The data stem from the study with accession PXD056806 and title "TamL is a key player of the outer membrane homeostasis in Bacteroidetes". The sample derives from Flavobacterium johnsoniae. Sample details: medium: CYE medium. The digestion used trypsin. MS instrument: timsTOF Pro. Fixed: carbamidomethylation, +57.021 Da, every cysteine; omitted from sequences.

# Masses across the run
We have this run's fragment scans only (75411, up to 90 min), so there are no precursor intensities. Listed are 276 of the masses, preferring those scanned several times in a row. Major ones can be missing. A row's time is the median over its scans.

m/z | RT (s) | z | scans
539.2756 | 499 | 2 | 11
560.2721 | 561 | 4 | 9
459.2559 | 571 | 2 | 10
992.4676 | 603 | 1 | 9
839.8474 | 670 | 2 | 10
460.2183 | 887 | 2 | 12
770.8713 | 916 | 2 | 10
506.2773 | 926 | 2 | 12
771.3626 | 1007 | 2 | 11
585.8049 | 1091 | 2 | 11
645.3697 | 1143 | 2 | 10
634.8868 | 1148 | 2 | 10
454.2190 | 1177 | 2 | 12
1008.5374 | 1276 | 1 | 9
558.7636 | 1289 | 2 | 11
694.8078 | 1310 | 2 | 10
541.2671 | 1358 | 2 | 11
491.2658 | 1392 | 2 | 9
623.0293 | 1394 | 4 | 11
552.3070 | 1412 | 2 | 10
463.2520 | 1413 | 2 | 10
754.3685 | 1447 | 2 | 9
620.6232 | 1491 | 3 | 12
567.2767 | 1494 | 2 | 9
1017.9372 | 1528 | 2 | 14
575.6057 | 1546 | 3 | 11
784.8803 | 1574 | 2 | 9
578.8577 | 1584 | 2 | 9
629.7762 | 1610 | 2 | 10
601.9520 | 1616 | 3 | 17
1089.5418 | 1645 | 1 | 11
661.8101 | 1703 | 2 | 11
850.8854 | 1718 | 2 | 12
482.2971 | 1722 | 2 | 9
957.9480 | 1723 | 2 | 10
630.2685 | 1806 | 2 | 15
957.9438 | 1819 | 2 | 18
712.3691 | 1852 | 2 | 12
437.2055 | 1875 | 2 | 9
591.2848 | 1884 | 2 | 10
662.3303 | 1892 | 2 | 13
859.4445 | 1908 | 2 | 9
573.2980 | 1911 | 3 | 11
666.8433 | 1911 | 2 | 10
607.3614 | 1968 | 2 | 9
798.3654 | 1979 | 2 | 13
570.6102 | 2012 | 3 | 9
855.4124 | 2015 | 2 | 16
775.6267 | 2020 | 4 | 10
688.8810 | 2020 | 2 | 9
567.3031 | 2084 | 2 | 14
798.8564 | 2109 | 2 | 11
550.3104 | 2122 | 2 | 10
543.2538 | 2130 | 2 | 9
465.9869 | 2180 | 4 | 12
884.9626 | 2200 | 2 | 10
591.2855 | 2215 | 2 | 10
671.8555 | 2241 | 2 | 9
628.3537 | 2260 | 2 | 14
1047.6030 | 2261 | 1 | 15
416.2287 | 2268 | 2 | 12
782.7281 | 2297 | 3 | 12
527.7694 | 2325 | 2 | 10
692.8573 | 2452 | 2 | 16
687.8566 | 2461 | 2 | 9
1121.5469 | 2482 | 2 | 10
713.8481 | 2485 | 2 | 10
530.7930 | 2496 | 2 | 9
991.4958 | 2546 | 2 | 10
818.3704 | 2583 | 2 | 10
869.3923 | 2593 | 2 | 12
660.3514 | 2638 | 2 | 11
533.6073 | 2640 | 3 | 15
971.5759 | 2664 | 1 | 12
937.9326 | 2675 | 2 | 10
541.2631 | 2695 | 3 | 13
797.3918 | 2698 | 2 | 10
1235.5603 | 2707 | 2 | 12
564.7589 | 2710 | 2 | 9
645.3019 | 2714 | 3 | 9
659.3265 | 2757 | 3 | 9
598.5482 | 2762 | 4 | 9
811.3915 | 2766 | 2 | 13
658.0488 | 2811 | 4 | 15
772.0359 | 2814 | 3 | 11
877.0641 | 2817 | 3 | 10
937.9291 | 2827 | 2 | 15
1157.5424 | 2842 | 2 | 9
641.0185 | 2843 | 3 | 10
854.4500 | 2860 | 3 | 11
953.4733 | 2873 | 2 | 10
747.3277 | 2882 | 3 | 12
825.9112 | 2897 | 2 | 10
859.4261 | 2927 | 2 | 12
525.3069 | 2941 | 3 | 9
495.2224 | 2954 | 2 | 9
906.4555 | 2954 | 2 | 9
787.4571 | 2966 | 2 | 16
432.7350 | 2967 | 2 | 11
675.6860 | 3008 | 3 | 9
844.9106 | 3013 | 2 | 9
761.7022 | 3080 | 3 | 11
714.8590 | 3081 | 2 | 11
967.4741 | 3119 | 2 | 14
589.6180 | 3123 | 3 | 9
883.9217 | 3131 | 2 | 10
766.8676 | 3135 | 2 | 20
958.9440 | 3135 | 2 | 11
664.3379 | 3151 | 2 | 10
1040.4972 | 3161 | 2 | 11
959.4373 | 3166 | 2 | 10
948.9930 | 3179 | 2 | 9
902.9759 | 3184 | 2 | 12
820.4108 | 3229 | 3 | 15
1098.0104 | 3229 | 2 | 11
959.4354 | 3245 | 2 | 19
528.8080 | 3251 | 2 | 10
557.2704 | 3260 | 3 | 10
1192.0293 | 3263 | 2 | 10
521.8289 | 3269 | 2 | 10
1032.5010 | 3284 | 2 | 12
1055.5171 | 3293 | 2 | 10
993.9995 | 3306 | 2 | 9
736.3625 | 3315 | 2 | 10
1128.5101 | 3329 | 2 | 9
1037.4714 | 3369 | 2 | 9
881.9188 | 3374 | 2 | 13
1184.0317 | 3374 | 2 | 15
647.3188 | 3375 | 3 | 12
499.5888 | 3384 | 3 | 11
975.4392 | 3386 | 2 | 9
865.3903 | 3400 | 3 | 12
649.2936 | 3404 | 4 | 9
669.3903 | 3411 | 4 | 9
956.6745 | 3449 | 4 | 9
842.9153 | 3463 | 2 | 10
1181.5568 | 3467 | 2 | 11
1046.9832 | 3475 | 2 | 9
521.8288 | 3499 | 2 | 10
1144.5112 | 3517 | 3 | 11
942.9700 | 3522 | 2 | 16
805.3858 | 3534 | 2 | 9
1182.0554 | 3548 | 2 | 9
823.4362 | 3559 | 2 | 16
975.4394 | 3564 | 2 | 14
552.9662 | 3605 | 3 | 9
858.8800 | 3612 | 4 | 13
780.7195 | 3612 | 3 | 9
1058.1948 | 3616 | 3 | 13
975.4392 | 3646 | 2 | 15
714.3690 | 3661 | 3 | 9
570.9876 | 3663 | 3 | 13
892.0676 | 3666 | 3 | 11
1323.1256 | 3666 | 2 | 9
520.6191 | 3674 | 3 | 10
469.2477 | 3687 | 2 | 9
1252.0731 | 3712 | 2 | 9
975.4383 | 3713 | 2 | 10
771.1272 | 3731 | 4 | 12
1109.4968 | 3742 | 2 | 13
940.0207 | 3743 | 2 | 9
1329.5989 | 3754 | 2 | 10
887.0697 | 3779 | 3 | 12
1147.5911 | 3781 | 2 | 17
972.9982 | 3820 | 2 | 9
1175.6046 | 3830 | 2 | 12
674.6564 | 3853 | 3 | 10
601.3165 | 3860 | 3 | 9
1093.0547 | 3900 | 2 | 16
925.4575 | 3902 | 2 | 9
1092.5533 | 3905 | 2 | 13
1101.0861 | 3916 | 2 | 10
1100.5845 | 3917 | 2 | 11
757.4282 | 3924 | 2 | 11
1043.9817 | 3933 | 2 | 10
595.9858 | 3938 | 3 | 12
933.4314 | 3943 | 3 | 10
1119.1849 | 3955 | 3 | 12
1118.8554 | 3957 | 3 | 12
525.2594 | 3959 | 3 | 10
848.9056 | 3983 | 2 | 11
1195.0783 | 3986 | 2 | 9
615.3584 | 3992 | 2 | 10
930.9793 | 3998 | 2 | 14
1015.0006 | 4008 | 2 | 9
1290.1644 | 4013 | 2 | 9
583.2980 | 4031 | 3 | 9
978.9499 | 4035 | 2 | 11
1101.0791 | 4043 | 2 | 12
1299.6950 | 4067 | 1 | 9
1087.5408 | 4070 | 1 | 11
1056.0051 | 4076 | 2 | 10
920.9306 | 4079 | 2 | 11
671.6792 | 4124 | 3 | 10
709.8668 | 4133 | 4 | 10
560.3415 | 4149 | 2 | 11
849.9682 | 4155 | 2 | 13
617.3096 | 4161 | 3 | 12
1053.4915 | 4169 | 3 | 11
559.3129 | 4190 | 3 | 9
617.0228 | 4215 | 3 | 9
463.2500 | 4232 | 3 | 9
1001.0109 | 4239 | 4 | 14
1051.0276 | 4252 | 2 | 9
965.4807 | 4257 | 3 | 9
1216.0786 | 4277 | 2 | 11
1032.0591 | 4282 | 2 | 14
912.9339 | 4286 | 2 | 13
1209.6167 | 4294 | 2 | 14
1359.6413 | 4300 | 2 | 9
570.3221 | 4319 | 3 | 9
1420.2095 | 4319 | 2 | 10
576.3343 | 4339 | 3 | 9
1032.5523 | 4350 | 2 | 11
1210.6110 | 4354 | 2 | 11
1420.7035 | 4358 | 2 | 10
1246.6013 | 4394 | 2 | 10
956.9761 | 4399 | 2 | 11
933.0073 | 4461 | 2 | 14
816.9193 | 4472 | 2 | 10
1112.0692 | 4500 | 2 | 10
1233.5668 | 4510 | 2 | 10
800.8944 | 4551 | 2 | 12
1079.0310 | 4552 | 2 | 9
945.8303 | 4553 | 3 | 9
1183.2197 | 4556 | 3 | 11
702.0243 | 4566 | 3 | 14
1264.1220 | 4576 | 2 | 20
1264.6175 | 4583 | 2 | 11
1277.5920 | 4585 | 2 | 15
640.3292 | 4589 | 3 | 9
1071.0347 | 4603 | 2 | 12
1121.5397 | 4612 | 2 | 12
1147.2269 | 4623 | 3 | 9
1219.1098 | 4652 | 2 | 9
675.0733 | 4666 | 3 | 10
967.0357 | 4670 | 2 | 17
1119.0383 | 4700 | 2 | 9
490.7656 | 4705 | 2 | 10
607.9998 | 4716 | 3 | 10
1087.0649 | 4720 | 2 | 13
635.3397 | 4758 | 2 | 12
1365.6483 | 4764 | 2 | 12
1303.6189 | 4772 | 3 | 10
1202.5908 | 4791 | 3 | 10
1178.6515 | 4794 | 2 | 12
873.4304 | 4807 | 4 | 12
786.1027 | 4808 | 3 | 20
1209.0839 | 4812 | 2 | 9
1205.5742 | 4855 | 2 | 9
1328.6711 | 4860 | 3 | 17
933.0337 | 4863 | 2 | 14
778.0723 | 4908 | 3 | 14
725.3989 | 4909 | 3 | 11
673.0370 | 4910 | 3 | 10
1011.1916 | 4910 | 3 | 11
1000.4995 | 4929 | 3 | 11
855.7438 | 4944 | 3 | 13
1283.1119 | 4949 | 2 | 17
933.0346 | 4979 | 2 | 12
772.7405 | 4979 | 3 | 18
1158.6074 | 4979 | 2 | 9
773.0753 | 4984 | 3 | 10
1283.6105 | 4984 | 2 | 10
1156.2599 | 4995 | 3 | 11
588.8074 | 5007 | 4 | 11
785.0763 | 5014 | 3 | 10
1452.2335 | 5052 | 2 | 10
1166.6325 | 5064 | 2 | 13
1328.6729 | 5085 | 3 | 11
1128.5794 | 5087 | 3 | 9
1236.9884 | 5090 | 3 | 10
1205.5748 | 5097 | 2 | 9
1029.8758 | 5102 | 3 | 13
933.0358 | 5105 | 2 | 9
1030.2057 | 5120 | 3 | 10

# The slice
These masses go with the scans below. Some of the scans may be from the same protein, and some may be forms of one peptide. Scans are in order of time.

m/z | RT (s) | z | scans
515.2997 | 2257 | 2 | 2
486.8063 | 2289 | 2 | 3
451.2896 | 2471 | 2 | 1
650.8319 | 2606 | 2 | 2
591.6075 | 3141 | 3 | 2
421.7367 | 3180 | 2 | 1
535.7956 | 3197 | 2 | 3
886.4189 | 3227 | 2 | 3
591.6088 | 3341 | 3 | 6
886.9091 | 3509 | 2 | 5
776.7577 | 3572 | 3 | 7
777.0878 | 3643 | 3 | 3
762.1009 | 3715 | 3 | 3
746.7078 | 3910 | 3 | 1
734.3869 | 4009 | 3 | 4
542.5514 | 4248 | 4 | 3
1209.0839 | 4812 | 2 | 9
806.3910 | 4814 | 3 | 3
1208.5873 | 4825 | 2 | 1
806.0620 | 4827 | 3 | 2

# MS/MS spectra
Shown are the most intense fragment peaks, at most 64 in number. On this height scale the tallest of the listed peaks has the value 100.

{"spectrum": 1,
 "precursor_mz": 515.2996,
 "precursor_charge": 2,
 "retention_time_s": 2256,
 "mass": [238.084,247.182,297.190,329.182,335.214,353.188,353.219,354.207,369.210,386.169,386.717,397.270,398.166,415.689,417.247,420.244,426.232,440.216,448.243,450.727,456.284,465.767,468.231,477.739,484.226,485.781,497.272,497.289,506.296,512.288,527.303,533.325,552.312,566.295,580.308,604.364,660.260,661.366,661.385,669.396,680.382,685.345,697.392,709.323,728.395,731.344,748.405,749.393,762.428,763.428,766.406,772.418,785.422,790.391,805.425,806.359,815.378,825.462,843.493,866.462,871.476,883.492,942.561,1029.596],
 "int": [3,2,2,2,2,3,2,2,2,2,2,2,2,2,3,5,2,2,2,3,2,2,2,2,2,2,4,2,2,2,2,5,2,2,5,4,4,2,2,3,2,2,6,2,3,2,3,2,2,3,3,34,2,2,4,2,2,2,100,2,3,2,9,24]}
Ranking:
#1 SVVT[Dehydrated]GAISSVK, 75%
Ion assignments:
420.244,y4
533.325,y5
604.364,y6
661.385,y7
843.493,y9
942.561,y10
369.210,b4
426.232,b5
497.272,b6
697.392,b8
883.492,b10
766.406,b9-H2O
506.296,precursor-H2O^2
1029.596,precursor
329.182,internal GAIS

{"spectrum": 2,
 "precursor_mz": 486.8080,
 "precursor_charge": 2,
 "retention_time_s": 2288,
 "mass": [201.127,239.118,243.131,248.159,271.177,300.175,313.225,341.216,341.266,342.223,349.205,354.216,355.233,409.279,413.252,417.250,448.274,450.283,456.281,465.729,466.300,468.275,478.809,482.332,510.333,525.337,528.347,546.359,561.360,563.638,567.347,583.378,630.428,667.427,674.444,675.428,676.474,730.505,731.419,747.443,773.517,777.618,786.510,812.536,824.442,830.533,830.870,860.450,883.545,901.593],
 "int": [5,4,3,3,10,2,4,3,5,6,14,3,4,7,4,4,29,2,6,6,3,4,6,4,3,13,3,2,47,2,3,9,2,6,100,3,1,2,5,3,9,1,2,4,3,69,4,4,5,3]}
Ranking:
#1 AAGVIIVTTK, 99%
Ion assignments:
248.159,y2
349.205,y3
448.274,y4
561.360,y5
674.444,y6
773.517,y7
830.533,y8
525.337,b6
883.545,y9-H2O
341.216,internal AGVI

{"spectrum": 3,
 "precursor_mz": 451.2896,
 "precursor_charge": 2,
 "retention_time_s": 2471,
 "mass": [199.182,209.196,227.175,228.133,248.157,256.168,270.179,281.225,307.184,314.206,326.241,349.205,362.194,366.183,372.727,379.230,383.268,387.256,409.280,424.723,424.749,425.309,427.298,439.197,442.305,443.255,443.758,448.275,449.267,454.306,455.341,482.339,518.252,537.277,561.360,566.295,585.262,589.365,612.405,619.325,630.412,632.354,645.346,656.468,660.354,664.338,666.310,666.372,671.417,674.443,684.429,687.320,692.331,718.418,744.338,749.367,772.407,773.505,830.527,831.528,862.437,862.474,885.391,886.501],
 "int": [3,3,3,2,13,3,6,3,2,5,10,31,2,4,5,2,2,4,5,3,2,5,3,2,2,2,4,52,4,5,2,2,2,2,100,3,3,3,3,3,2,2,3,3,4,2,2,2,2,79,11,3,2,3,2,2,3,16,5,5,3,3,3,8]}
Relative to scan 2, the neutral mass is about 71.04 Da lighter. Recurring here: that scan's y2, y3, y4, y5, y6, y7 and y8. Moved by the same mass: scan 2's b6 to 454.306 (b5 here).
Ranking:
#1 AGVIIVTTK, 99%
Ion assignments:
248.157,y2
349.205,y3
448.275,y4
561.360,y5
674.443,y6
773.505,y7
387.256,y7^2
830.527,y8
228.133,b3
454.306,b5
227.175,internal II
270.179,internal GVI
314.206,internal IVT
326.241,internal VII
425.309,internal VIIV

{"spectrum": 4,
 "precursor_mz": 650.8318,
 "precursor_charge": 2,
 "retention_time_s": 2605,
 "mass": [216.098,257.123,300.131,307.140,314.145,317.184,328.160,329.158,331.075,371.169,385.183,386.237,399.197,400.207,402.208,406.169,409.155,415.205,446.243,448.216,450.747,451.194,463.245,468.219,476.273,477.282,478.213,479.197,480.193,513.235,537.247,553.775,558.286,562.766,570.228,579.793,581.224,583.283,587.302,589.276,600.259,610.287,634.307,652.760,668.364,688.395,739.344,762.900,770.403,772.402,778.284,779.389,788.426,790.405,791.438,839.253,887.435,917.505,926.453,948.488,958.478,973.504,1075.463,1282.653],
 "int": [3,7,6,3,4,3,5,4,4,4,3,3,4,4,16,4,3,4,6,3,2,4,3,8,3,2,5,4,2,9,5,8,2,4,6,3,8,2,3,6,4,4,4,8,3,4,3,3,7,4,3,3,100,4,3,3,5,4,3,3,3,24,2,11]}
Ranking:
#1 AANAGQPGSASTIR, 75%
Ion assignments:
788.426,y8
973.504,y10
579.793,y12^2
257.123,b3
328.160,b4
385.183,b5
513.235,b6
610.287,b7
770.403,y8-H2O
216.098,internal GSA
314.145,internal ANAG

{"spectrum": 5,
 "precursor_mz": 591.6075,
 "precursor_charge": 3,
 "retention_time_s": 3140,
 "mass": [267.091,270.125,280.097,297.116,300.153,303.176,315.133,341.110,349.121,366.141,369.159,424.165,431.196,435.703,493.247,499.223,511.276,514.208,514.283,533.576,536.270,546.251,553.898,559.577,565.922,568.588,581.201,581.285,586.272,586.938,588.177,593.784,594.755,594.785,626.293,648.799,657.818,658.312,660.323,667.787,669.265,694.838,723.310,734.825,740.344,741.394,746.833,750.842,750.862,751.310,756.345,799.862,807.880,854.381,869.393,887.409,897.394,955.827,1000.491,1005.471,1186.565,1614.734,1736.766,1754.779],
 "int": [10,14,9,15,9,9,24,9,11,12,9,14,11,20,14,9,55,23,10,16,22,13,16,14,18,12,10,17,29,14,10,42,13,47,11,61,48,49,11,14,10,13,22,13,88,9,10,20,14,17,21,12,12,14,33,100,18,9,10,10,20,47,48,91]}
Ranking:
#1 GTNWQDAIFNN[Deamidated]HAQR, 95%
Ion assignments:
303.176,y2
511.276,y4
626.293,y5
740.344,y6
887.409,y7
1000.491,y8
536.270,y9^2
1186.565,y10
593.784,y10^2
657.818,y11^2
750.862,y12^2
1614.734,y13
807.880,y13^2
799.862,b14^2
723.310,y6-NH3
435.703,y7-NH3^2
648.799,y11-H2O^2
869.393,b8-NH3
300.153,internal DAI
315.133,internal QDA
514.208,internal FNN[Deamidated]H

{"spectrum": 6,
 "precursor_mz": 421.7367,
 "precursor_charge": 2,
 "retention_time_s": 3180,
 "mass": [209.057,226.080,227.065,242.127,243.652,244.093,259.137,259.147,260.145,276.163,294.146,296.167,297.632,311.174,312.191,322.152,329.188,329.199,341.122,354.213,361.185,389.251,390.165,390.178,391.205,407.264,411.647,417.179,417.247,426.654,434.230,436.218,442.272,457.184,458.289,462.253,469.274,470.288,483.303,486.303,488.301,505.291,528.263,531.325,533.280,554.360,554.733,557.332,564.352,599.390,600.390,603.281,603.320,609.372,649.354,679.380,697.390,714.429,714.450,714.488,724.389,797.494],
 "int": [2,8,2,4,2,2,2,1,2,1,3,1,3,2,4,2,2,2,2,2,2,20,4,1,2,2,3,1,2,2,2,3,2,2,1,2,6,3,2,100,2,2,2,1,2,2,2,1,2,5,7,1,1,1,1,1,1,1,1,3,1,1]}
Ranking:
#1 ENLPITR, 90%
Ion assignments:
276.163,y2
389.251,y3
486.303,y4
243.652,y4^2
599.390,y5
244.093,b2
259.137,y2-NH3
469.274,y4-NH3
226.080,b2-H2O
227.065,b2-NH3
436.218,b4-H2O
329.188,a3
312.191,internal PIT

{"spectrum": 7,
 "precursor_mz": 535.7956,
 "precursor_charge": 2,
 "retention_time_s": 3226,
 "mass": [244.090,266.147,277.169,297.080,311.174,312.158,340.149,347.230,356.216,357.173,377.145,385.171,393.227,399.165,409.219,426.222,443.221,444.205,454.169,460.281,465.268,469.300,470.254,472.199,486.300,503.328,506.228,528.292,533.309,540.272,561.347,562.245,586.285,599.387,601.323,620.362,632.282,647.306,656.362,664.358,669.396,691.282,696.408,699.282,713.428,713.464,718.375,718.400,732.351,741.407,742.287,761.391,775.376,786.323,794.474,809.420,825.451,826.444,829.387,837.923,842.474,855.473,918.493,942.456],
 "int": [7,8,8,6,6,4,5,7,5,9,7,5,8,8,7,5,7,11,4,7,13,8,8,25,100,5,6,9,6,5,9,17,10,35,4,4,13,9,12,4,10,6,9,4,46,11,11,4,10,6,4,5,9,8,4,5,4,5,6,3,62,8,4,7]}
Relative to scan 6, this peptide measures about 228.12 Da heavier. The peaks in common include that scan's y4 and y5. Moved by the same mass: that scan's b2 to 472.199 (b4 here).
Ranking:
#1 DLENLPITR, 99%
Ion assignments:
486.300,y4
599.387,y5
713.428,y6
842.474,y7
472.199,b4
696.408,y6-NH3
825.451,y7-NH3
340.149,b3-H2O
444.205,a4
244.090,internal EN
357.173,internal LEN

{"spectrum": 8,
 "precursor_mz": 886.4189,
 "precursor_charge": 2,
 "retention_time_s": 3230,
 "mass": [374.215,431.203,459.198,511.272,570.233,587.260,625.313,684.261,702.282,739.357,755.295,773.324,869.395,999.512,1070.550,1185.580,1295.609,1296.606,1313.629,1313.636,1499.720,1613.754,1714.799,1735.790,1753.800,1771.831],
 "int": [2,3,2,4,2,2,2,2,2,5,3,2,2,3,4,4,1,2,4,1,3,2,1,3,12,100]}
Against scan 5, this peptide measures about 0.98 Da lighter. Shared peaks include scan 5's y4. Shifted by that mass: that scan's y5 to 625.313, y6 to 739.357, y8 to 999.512, y10 to 1185.580, y13 to 1613.754.
Ranking:
#1 GTNWQDAIFNNHAQR, 99%
Ion assignments:
374.215,y3
511.272,y4
625.313,y5
739.357,y6
999.512,y8
1070.550,y9
1185.580,y10
1313.636,y11
1499.720,y12
1613.754,y13
1714.799,y14
459.198,b4
587.260,b5
702.282,b6
773.324,b7
1295.609,y11-H2O
1296.606,y11-NH3
570.233,b5-NH3
684.261,b6-H2O
869.395,b8-NH3
431.203,a4
1771.831,precursor

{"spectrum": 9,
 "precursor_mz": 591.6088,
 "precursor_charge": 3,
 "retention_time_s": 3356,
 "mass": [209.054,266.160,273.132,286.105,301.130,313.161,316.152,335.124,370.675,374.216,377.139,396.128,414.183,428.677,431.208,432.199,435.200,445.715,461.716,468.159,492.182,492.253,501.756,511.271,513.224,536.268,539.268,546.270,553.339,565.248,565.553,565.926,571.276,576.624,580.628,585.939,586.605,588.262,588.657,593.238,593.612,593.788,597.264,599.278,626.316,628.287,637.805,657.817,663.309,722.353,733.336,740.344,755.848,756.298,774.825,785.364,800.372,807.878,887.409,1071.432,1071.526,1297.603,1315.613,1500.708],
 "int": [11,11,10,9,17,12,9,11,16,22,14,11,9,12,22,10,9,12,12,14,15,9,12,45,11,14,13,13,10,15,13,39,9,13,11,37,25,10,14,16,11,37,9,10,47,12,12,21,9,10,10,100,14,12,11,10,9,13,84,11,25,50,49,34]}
The same precursor as scan 5, but 4 min later. A modification may sit on another residue here, which would move the fragments between the two sites. The peaks in common include scan 5's y4, y6, y7, y9^2, y10^2, y11^2 and y13^2.
Ranking:
#1 GTNWQDAIFN[Deamidated]NHAQR, 70%
#2 GTNWQDAIFNN[Deamidated]HAQR, 25%
The fragments leave the site open.
Ion assignments (top candidate):
374.216,y3
511.271,y4
313.161,y5^2
740.344,y6
370.675,y6^2
887.409,y7
1071.526,y9
536.268,y9^2
593.788,y10^2
657.817,y11^2
1500.708,y12
807.878,y13^2
1297.603,y11-NH3
756.298,b7-NH3
585.939,precursor-NH3^3
301.130,internal NW

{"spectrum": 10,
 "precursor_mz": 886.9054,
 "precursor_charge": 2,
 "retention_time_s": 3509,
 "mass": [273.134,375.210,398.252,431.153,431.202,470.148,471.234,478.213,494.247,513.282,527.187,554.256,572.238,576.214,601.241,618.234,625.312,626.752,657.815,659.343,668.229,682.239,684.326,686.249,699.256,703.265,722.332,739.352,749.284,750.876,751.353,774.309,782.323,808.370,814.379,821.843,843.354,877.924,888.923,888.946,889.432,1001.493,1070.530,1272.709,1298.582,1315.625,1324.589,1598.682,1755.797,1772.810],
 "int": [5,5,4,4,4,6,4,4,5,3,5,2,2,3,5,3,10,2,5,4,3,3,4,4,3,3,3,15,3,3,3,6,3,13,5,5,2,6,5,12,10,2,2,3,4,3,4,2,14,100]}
Ranking:
#1 GTNWQ[Deamidated]DAIFNNHAQR, 45%
#2 GTN[Deamidated]WQDAIFNNHAQR, 15%
The fragments leave the site open.
Ion assignments (top candidate):
625.312,y5
739.352,y6
1070.530,y9
657.815,y11^2
703.265,b6
774.309,b7
1598.682,b14
494.247,y4-NH3
722.332,y6-NH3
686.249,b6-NH3

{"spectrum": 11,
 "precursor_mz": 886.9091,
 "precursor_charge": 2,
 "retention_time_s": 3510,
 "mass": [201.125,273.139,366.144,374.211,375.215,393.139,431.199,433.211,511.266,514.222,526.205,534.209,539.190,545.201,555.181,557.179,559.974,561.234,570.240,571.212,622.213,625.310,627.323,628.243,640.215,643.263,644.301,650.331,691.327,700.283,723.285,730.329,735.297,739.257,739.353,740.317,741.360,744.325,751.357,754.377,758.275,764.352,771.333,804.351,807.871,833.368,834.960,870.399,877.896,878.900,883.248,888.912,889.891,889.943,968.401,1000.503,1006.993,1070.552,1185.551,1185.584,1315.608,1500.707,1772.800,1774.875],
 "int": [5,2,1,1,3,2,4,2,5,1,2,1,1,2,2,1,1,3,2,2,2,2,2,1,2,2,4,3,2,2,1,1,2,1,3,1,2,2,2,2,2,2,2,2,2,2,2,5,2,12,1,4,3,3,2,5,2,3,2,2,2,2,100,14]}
Relative to scan 8, the neutral mass is about 0.98 Da heavier. The peaks in common include scan 8's y3, y4, y5, y6, y9 and y10. Shifted by that mass: that scan's y12 to 1500.707.
Ranking:
#1 GTNWQ[Deamidated]DAIFNNHAQR, 65%
#2 GTN[Deamidated]WQDAIFNNHAQR, 20%
The fragments leave the site open.
Ion assignments (top candidate):
374.211,y3
511.266,y4
625.310,y5
739.353,y6
1070.552,y9
1185.584,y10
1500.707,y12
807.871,y13^2
570.240,b5-H2O
571.212,b5-NH3
877.896,precursor-H2O^2
1772.800,precursor

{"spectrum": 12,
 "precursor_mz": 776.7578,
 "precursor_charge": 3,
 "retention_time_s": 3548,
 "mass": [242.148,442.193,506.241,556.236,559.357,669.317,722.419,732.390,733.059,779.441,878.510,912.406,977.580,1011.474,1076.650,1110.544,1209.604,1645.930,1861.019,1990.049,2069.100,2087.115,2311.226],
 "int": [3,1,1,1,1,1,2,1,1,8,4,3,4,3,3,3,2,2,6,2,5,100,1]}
Ranking:
#1 LQPESQNLNEVVVVGYGVQKK, 99%
Ion assignments:
559.357,y5
722.419,y6
779.441,y7
878.510,y8
977.580,y9
1076.650,y10
1645.930,y15
1861.019,y17
1990.049,y18
2087.115,y19
242.148,b2
2069.100,y19-H2O
442.193,internal QPES
556.236,internal PESQN
669.317,internal PESQNL

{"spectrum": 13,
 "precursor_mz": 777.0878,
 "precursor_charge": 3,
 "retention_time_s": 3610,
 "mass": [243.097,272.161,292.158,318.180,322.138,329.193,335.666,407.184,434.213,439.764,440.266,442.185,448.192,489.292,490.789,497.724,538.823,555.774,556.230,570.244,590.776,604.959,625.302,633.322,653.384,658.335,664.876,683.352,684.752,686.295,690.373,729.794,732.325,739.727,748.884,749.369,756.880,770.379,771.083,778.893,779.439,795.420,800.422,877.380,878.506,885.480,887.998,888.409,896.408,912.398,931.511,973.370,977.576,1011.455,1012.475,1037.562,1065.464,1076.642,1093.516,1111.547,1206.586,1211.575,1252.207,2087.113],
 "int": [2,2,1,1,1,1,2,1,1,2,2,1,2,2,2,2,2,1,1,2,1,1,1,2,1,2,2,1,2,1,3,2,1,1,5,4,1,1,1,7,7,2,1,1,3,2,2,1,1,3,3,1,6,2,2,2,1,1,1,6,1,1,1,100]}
Ranking:
#1 LQPESQNLNEVVVVGYGVQKK picked at isotope +1, 30%
#2 LQPESQN[Deamidated]LNEVVVVGYGVQKK, 20%
#3 LQPESQNLN[Deamidated]EVVVVGYGVQKK, 20%
#4 LQPESQ[Deamidated]NLNEVVVVGYGVQKK, 15%
Ion assignments (top candidate):
779.439,y7
878.506,y8
977.576,y9
489.292,y9^2
1076.642,y10
538.823,y10^2
2087.113,y19
771.083,precursor-NH3^3

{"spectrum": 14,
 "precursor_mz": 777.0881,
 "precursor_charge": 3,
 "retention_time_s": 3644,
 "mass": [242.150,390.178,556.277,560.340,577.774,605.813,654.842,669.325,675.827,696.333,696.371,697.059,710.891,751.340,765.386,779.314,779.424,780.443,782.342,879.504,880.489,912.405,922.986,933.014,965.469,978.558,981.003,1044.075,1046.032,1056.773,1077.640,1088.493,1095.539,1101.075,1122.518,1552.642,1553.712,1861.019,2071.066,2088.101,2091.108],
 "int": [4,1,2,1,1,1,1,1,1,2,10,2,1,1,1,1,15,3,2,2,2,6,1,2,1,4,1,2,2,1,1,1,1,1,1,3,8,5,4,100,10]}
Compared with scan 12, the neutral mass is about 0.99 Da heavier. Recurring here: that scan's b2. Shifted by that mass: that scan's y5 to 560.340, y8 to 879.504, y9 to 978.558, y10 to 1077.640, y19 to 2088.101.
Ranking:
#1 LQPESQNLNEVVVVGYGVQ[Deamidated]KK, 80%
Ion assignments:
560.340,y5
879.504,y8
978.558,y9
1077.640,y10
2088.101,y19
242.150,b2
922.986,y17-NH3^2
2071.066,y19-NH3
669.325,internal PESQNL

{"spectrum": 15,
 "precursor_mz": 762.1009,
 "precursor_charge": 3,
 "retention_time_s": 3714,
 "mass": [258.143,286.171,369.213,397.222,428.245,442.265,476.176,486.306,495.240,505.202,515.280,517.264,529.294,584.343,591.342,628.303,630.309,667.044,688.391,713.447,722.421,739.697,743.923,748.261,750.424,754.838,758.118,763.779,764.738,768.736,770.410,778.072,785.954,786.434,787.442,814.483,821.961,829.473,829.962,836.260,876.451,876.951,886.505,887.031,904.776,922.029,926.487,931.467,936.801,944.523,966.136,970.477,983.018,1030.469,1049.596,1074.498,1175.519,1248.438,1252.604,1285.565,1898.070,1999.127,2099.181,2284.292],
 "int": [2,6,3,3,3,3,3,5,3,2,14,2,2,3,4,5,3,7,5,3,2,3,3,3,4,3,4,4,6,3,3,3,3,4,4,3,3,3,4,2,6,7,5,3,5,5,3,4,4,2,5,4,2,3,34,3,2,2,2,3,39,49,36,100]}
Ranking:
#1 SVVTGAISSVKGKDLENLPITR, 90%
Ion assignments:
486.306,y4
1898.070,y18
1999.127,y19
667.044,y19^3
1049.596,y20^2
286.171,b3
515.280,b6
786.434,b16^2
369.213,b4-H2O
2284.292,precursor
258.143,internal VTG

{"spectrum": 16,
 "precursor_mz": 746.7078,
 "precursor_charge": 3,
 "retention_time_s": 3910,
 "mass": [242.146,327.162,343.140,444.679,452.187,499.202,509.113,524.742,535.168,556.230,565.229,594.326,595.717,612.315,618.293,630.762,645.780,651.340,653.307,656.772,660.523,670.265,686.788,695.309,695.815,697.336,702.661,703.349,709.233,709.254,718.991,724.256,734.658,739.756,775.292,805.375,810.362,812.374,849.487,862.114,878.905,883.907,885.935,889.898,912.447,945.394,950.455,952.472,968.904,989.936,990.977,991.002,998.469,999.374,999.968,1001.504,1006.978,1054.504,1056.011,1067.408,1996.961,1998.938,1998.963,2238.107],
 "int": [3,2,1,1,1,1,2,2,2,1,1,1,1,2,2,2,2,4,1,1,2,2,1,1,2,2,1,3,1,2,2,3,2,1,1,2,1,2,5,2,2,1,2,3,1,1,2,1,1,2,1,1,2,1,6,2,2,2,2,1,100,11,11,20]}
Ranking:
#1 LQPESQNLNEVVVVGYGVQK and a calcium ion in place of two protons (+37.947 Da), position not fixed by the fragments, 40%
Ion assignments:
594.326,y5
651.340,y6
849.487,y8
885.935,y16^2
950.455,y17^2
1996.961,y18
242.146,b2
1054.504,y19-NH3^2
2238.107,precursor

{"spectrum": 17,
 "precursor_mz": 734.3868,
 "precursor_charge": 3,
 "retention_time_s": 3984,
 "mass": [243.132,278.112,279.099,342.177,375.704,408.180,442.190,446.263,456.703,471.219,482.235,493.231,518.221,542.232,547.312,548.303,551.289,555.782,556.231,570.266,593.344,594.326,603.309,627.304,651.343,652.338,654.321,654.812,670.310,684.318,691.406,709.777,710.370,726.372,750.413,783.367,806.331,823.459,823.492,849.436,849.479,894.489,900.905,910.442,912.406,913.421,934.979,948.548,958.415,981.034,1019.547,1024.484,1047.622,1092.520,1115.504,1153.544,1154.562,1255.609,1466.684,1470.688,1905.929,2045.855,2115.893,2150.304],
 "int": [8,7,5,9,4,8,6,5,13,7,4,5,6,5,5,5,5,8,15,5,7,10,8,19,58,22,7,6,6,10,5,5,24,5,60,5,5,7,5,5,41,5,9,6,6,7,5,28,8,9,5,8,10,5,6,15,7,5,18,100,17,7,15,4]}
Ranking:
#1 LQ[Deamidated]PESQNLNEVVVVGYGVQK, 75%
#2 LQPESQ[Deamidated]NLNEVVVVGYGVQK, 10%
The fragments leave the site open.
Ion assignments (top candidate):
594.326,y5
651.343,y6
750.413,y7
375.704,y7^2
849.479,y8
948.548,y9
1047.622,y10
823.459,y15^2
243.132,b2
684.318,b6
278.112,internal GYG
342.177,internal NLN
442.190,internal PESQ
471.219,internal NLNE
556.231,internal PESQN

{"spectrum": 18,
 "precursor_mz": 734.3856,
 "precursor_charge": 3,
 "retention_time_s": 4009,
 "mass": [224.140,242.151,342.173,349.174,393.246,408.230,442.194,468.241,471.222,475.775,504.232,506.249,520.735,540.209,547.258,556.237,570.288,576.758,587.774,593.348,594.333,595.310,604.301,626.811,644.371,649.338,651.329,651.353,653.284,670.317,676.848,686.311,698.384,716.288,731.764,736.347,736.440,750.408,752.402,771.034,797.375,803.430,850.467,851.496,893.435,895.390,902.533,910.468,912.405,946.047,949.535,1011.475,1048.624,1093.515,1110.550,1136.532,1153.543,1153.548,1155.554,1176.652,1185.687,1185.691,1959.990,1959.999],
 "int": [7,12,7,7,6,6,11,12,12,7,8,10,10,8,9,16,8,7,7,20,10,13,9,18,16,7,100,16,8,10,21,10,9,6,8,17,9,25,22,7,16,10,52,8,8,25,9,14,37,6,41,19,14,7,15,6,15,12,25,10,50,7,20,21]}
Ranking: no peptide assigned

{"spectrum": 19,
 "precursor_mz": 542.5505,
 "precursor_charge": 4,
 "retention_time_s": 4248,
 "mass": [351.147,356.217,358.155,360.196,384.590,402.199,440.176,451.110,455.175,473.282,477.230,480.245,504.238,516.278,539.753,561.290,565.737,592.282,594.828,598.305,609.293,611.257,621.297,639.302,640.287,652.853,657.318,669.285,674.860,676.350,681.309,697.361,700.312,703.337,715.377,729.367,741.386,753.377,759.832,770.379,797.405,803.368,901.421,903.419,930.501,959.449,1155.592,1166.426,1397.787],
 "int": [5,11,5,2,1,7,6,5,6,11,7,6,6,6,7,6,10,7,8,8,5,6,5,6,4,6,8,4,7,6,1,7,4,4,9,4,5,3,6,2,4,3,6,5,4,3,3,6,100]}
Ranking:
#1 GKDLENLPITRIEQSLQGR, 90%
Ion assignments:
360.196,y3
473.282,y4
930.501,y8
1397.787,y12
657.318,b6
639.302,b6-H2O
640.287,b6-NH3
753.377,b7-NH3

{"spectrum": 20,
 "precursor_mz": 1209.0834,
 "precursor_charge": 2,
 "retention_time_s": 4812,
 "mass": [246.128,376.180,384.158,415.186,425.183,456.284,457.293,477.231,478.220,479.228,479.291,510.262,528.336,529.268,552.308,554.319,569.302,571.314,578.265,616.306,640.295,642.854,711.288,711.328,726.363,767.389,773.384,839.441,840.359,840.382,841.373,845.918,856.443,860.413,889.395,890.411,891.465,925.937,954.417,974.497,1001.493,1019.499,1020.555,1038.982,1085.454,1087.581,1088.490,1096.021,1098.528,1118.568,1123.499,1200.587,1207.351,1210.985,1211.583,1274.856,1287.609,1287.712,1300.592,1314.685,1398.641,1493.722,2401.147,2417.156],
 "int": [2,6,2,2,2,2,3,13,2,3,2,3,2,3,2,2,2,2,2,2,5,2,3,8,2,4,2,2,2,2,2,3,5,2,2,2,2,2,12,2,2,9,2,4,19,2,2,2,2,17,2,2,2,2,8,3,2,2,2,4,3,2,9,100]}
Ranking:
#1 IDLLDASQYVTIMNEAYTN[Deamidated]GGK, 50%
Ion assignments:
376.180,y4
477.231,y5
640.295,y6
711.328,y7
840.382,y8
954.417,y9
1085.454,y10
1398.641,y13
856.443,b8
1019.499,b9
1118.568,b10
552.308,b5-H2O
1001.493,b9-H2O
1314.685,b12-H2O
1200.587,precursor-NH3^2
2417.156,precursor

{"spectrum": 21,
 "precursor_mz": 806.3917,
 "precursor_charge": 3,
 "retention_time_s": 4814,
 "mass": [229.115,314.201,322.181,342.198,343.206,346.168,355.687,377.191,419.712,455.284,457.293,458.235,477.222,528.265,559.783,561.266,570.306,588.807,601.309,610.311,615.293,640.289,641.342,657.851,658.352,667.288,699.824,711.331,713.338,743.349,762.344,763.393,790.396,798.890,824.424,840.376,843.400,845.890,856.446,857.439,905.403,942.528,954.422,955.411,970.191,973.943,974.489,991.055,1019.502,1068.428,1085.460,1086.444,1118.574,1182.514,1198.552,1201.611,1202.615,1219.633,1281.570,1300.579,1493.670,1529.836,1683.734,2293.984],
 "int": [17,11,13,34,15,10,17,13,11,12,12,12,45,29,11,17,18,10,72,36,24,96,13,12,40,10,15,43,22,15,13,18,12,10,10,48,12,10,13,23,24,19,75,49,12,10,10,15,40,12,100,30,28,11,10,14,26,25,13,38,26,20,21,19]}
Ranking:
#1 IDLLDASQYVTIMNEAYTN[Deamidated]GGK, 95%
Ion assignments:
477.222,y5
640.289,y6
711.331,y7
840.376,y8
954.422,y9
1085.460,y10
1198.552,y11
699.824,y13^2
229.115,b2
342.198,b3
455.284,b4
570.306,b5
641.342,b6
856.446,b8
1019.502,b9
1118.574,b10
1219.633,b11
1068.428,y10-NH3
1281.570,y12-H2O
1201.611,b11-H2O
1202.615,b11-NH3
314.201,a3

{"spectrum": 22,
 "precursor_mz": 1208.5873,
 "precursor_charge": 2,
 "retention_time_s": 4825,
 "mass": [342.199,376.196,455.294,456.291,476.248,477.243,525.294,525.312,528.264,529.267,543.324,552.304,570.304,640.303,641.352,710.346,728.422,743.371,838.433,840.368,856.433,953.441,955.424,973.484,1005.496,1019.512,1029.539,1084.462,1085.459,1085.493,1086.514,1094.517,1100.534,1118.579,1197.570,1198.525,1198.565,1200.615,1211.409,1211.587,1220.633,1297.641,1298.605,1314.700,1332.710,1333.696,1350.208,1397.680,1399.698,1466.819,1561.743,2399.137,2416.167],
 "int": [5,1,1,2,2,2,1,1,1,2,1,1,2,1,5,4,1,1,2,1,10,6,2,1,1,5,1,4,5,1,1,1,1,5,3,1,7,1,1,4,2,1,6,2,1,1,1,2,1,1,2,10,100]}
Compared with scan 21, this peptide measures about 0.99 Da lighter. Shared peaks include that scan's b3, b4, b5, b6, b8, b9 and b10. Shifted by that mass: that scan's y7 to 710.346, y9 to 953.441, y10 to 1084.462, y11 to 1197.570.
Ranking:
#1 IDLLDASQYVTIMNEAYTNGGK, 99%
Ion assignments:
476.248,y5
710.346,y7
953.441,y9
1084.462,y10
1197.570,y11
1298.605,y12
1397.680,y13
1094.517,y20^2
342.199,b3
455.294,b4
570.304,b5
641.352,b6
856.433,b8
1019.512,b9
1118.579,b10
1332.710,b12
552.304,b5-H2O
838.433,b8-H2O
1314.700,b12-H2O
2416.167,precursor

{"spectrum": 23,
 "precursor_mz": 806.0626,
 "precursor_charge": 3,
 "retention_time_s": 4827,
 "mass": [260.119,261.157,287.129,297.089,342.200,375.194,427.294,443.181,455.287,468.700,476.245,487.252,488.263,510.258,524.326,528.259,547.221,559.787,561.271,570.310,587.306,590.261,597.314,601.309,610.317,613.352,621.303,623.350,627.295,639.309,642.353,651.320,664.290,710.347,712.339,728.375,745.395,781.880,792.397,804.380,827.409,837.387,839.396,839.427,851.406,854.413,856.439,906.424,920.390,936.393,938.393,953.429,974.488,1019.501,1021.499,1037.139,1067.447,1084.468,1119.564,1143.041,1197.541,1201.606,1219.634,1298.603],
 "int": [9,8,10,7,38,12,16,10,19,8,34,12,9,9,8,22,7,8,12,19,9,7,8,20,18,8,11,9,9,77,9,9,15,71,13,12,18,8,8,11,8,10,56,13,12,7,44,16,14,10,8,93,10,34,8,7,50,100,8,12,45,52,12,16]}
Same neutral mass as scan 22, in a different charge state and at about the same time. The peaks in common include that scan's b5, b8, b9, y5, y7, y9, y10 and y12.
Ranking:
#1 IDLLDASQYVTIMNEAYTNGGK, 99%
Ion assignments:
261.157,y3
375.194,y4
476.245,y5
639.309,y6
710.347,y7
839.396,y8
953.429,y9
1084.468,y10
1197.541,y11
1298.603,y12
342.200,b3
455.287,b4
570.310,b5
728.375,b7
856.439,b8
1019.501,b9
1219.634,b11
621.303,y6-H2O
936.393,y9-NH3
468.700,y9-NH3^2
1067.447,y10-NH3
1143.041,y21-H2O^2
623.350,b6-H2O
839.427,b8-NH3
1201.606,b11-H2O

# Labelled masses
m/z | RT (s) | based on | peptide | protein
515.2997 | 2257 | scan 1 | SVVT[Dehydrated]GAISSVK (uncertain) | TonB-linked outer membrane protein, SusC/RagA family (A0A1M5GE35), if the peptide is right
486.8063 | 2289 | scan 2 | AAGVIIVTTK | TonB-linked outer membrane protein, SusC/RagA family (A0A1M5GE35)
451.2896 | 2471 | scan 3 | AGVIIVTTK | TonB-linked outer membrane protein, SusC/RagA family (A0A1M5GE35)
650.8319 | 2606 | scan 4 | AANAGQPGSASTIR (uncertain) | TonB-linked outer membrane protein, SusC/RagA family (A0A1M5GE35), if the peptide is right
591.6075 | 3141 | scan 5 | GTNWQDAIFNN[Deamidated]HAQR | TonB-linked outer membrane protein, SusC/RagA family (A0A1M5GE35)
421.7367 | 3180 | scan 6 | ENLPITR | TonB-linked outer membrane protein, SusC/RagA family (A0A1M5GE35)
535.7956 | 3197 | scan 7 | DLENLPITR | TonB-linked outer membrane protein, SusC/RagA family (A0A1M5GE35)
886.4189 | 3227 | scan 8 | GTNWQDAIFNNHAQR | TonB-linked outer membrane protein, SusC/RagA family (A0A1M5GE35)
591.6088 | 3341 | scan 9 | GTNWQDAIFN[Deamidated]NHAQR (site uncertain) | TonB-linked outer membrane protein, SusC/RagA family (A0A1M5GE35)
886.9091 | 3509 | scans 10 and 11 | GTNWQ[Deamidated]DAIFNNHAQR (site uncertain) | TonB-linked outer membrane protein, SusC/RagA family (A0A1M5GE35)
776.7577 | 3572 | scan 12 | LQPESQNLNEVVVVGYGVQKK | TonB-linked outer membrane protein, SusC/RagA family (A0A1M5GE35)
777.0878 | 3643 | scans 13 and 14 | LQPESQNLNEVVVVGYGVQ[Deamidated]KK (uncertain) | TonB-linked outer membrane protein, SusC/RagA family (A0A1M5GE35), if the peptide is right
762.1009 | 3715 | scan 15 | SVVTGAISSVKGKDLENLPITR | TonB-linked outer membrane protein, SusC/RagA family (A0A1M5GE35)
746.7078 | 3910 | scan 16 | LQPESQNLNEVVVVGYGVQK plus a calcium ion in place of two protons (+37.947 Da), site not determined (only a guess) | TonB-linked outer membrane protein, SusC/RagA family (A0A1M5GE35), if the peptide is right
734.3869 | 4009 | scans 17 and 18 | LQ[Deamidated]PESQNLNEVVVVGYGVQK (site uncertain) | TonB-linked outer membrane protein, SusC/RagA family (A0A1M5GE35)
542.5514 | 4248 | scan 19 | GKDLENLPITRIEQSLQGR | TonB-linked outer membrane protein, SusC/RagA family (A0A1M5GE35)
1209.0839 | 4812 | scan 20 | IDLLDASQYVTIMNEAYTN[Deamidated]GGK (uncertain) | TonB-linked outer membrane protein, SusC/RagA family (A0A1M5GE35), if the peptide is right
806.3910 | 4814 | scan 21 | IDLLDASQYVTIMNEAYTN[Deamidated]GGK | TonB-linked outer membrane protein, SusC/RagA family (A0A1M5GE35)
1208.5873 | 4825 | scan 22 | IDLLDASQYVTIMNEAYTNGGK | TonB-linked outer membrane protein, SusC/RagA family (A0A1M5GE35)
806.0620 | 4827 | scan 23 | IDLLDASQYVTIMNEAYTNGGK | TonB-linked outer membrane protein, SusC/RagA family (A0A1M5GE35)

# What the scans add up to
- Scans 2, 3, 5, 6, 7, 8, 9, 11, 12, 13, 15, 17, 19, 21, 22 and 23: 10 peptides of TonB-linked outer membrane protein, SusC/RagA family (SAMN05444388_101374, A0A1M5GE35). These scans cover residues 95-145, 219-228, 252-273 and 292-306 of its 1049 residues. Scans 1, 4, 10, 14, 16 and 20 may belong here too.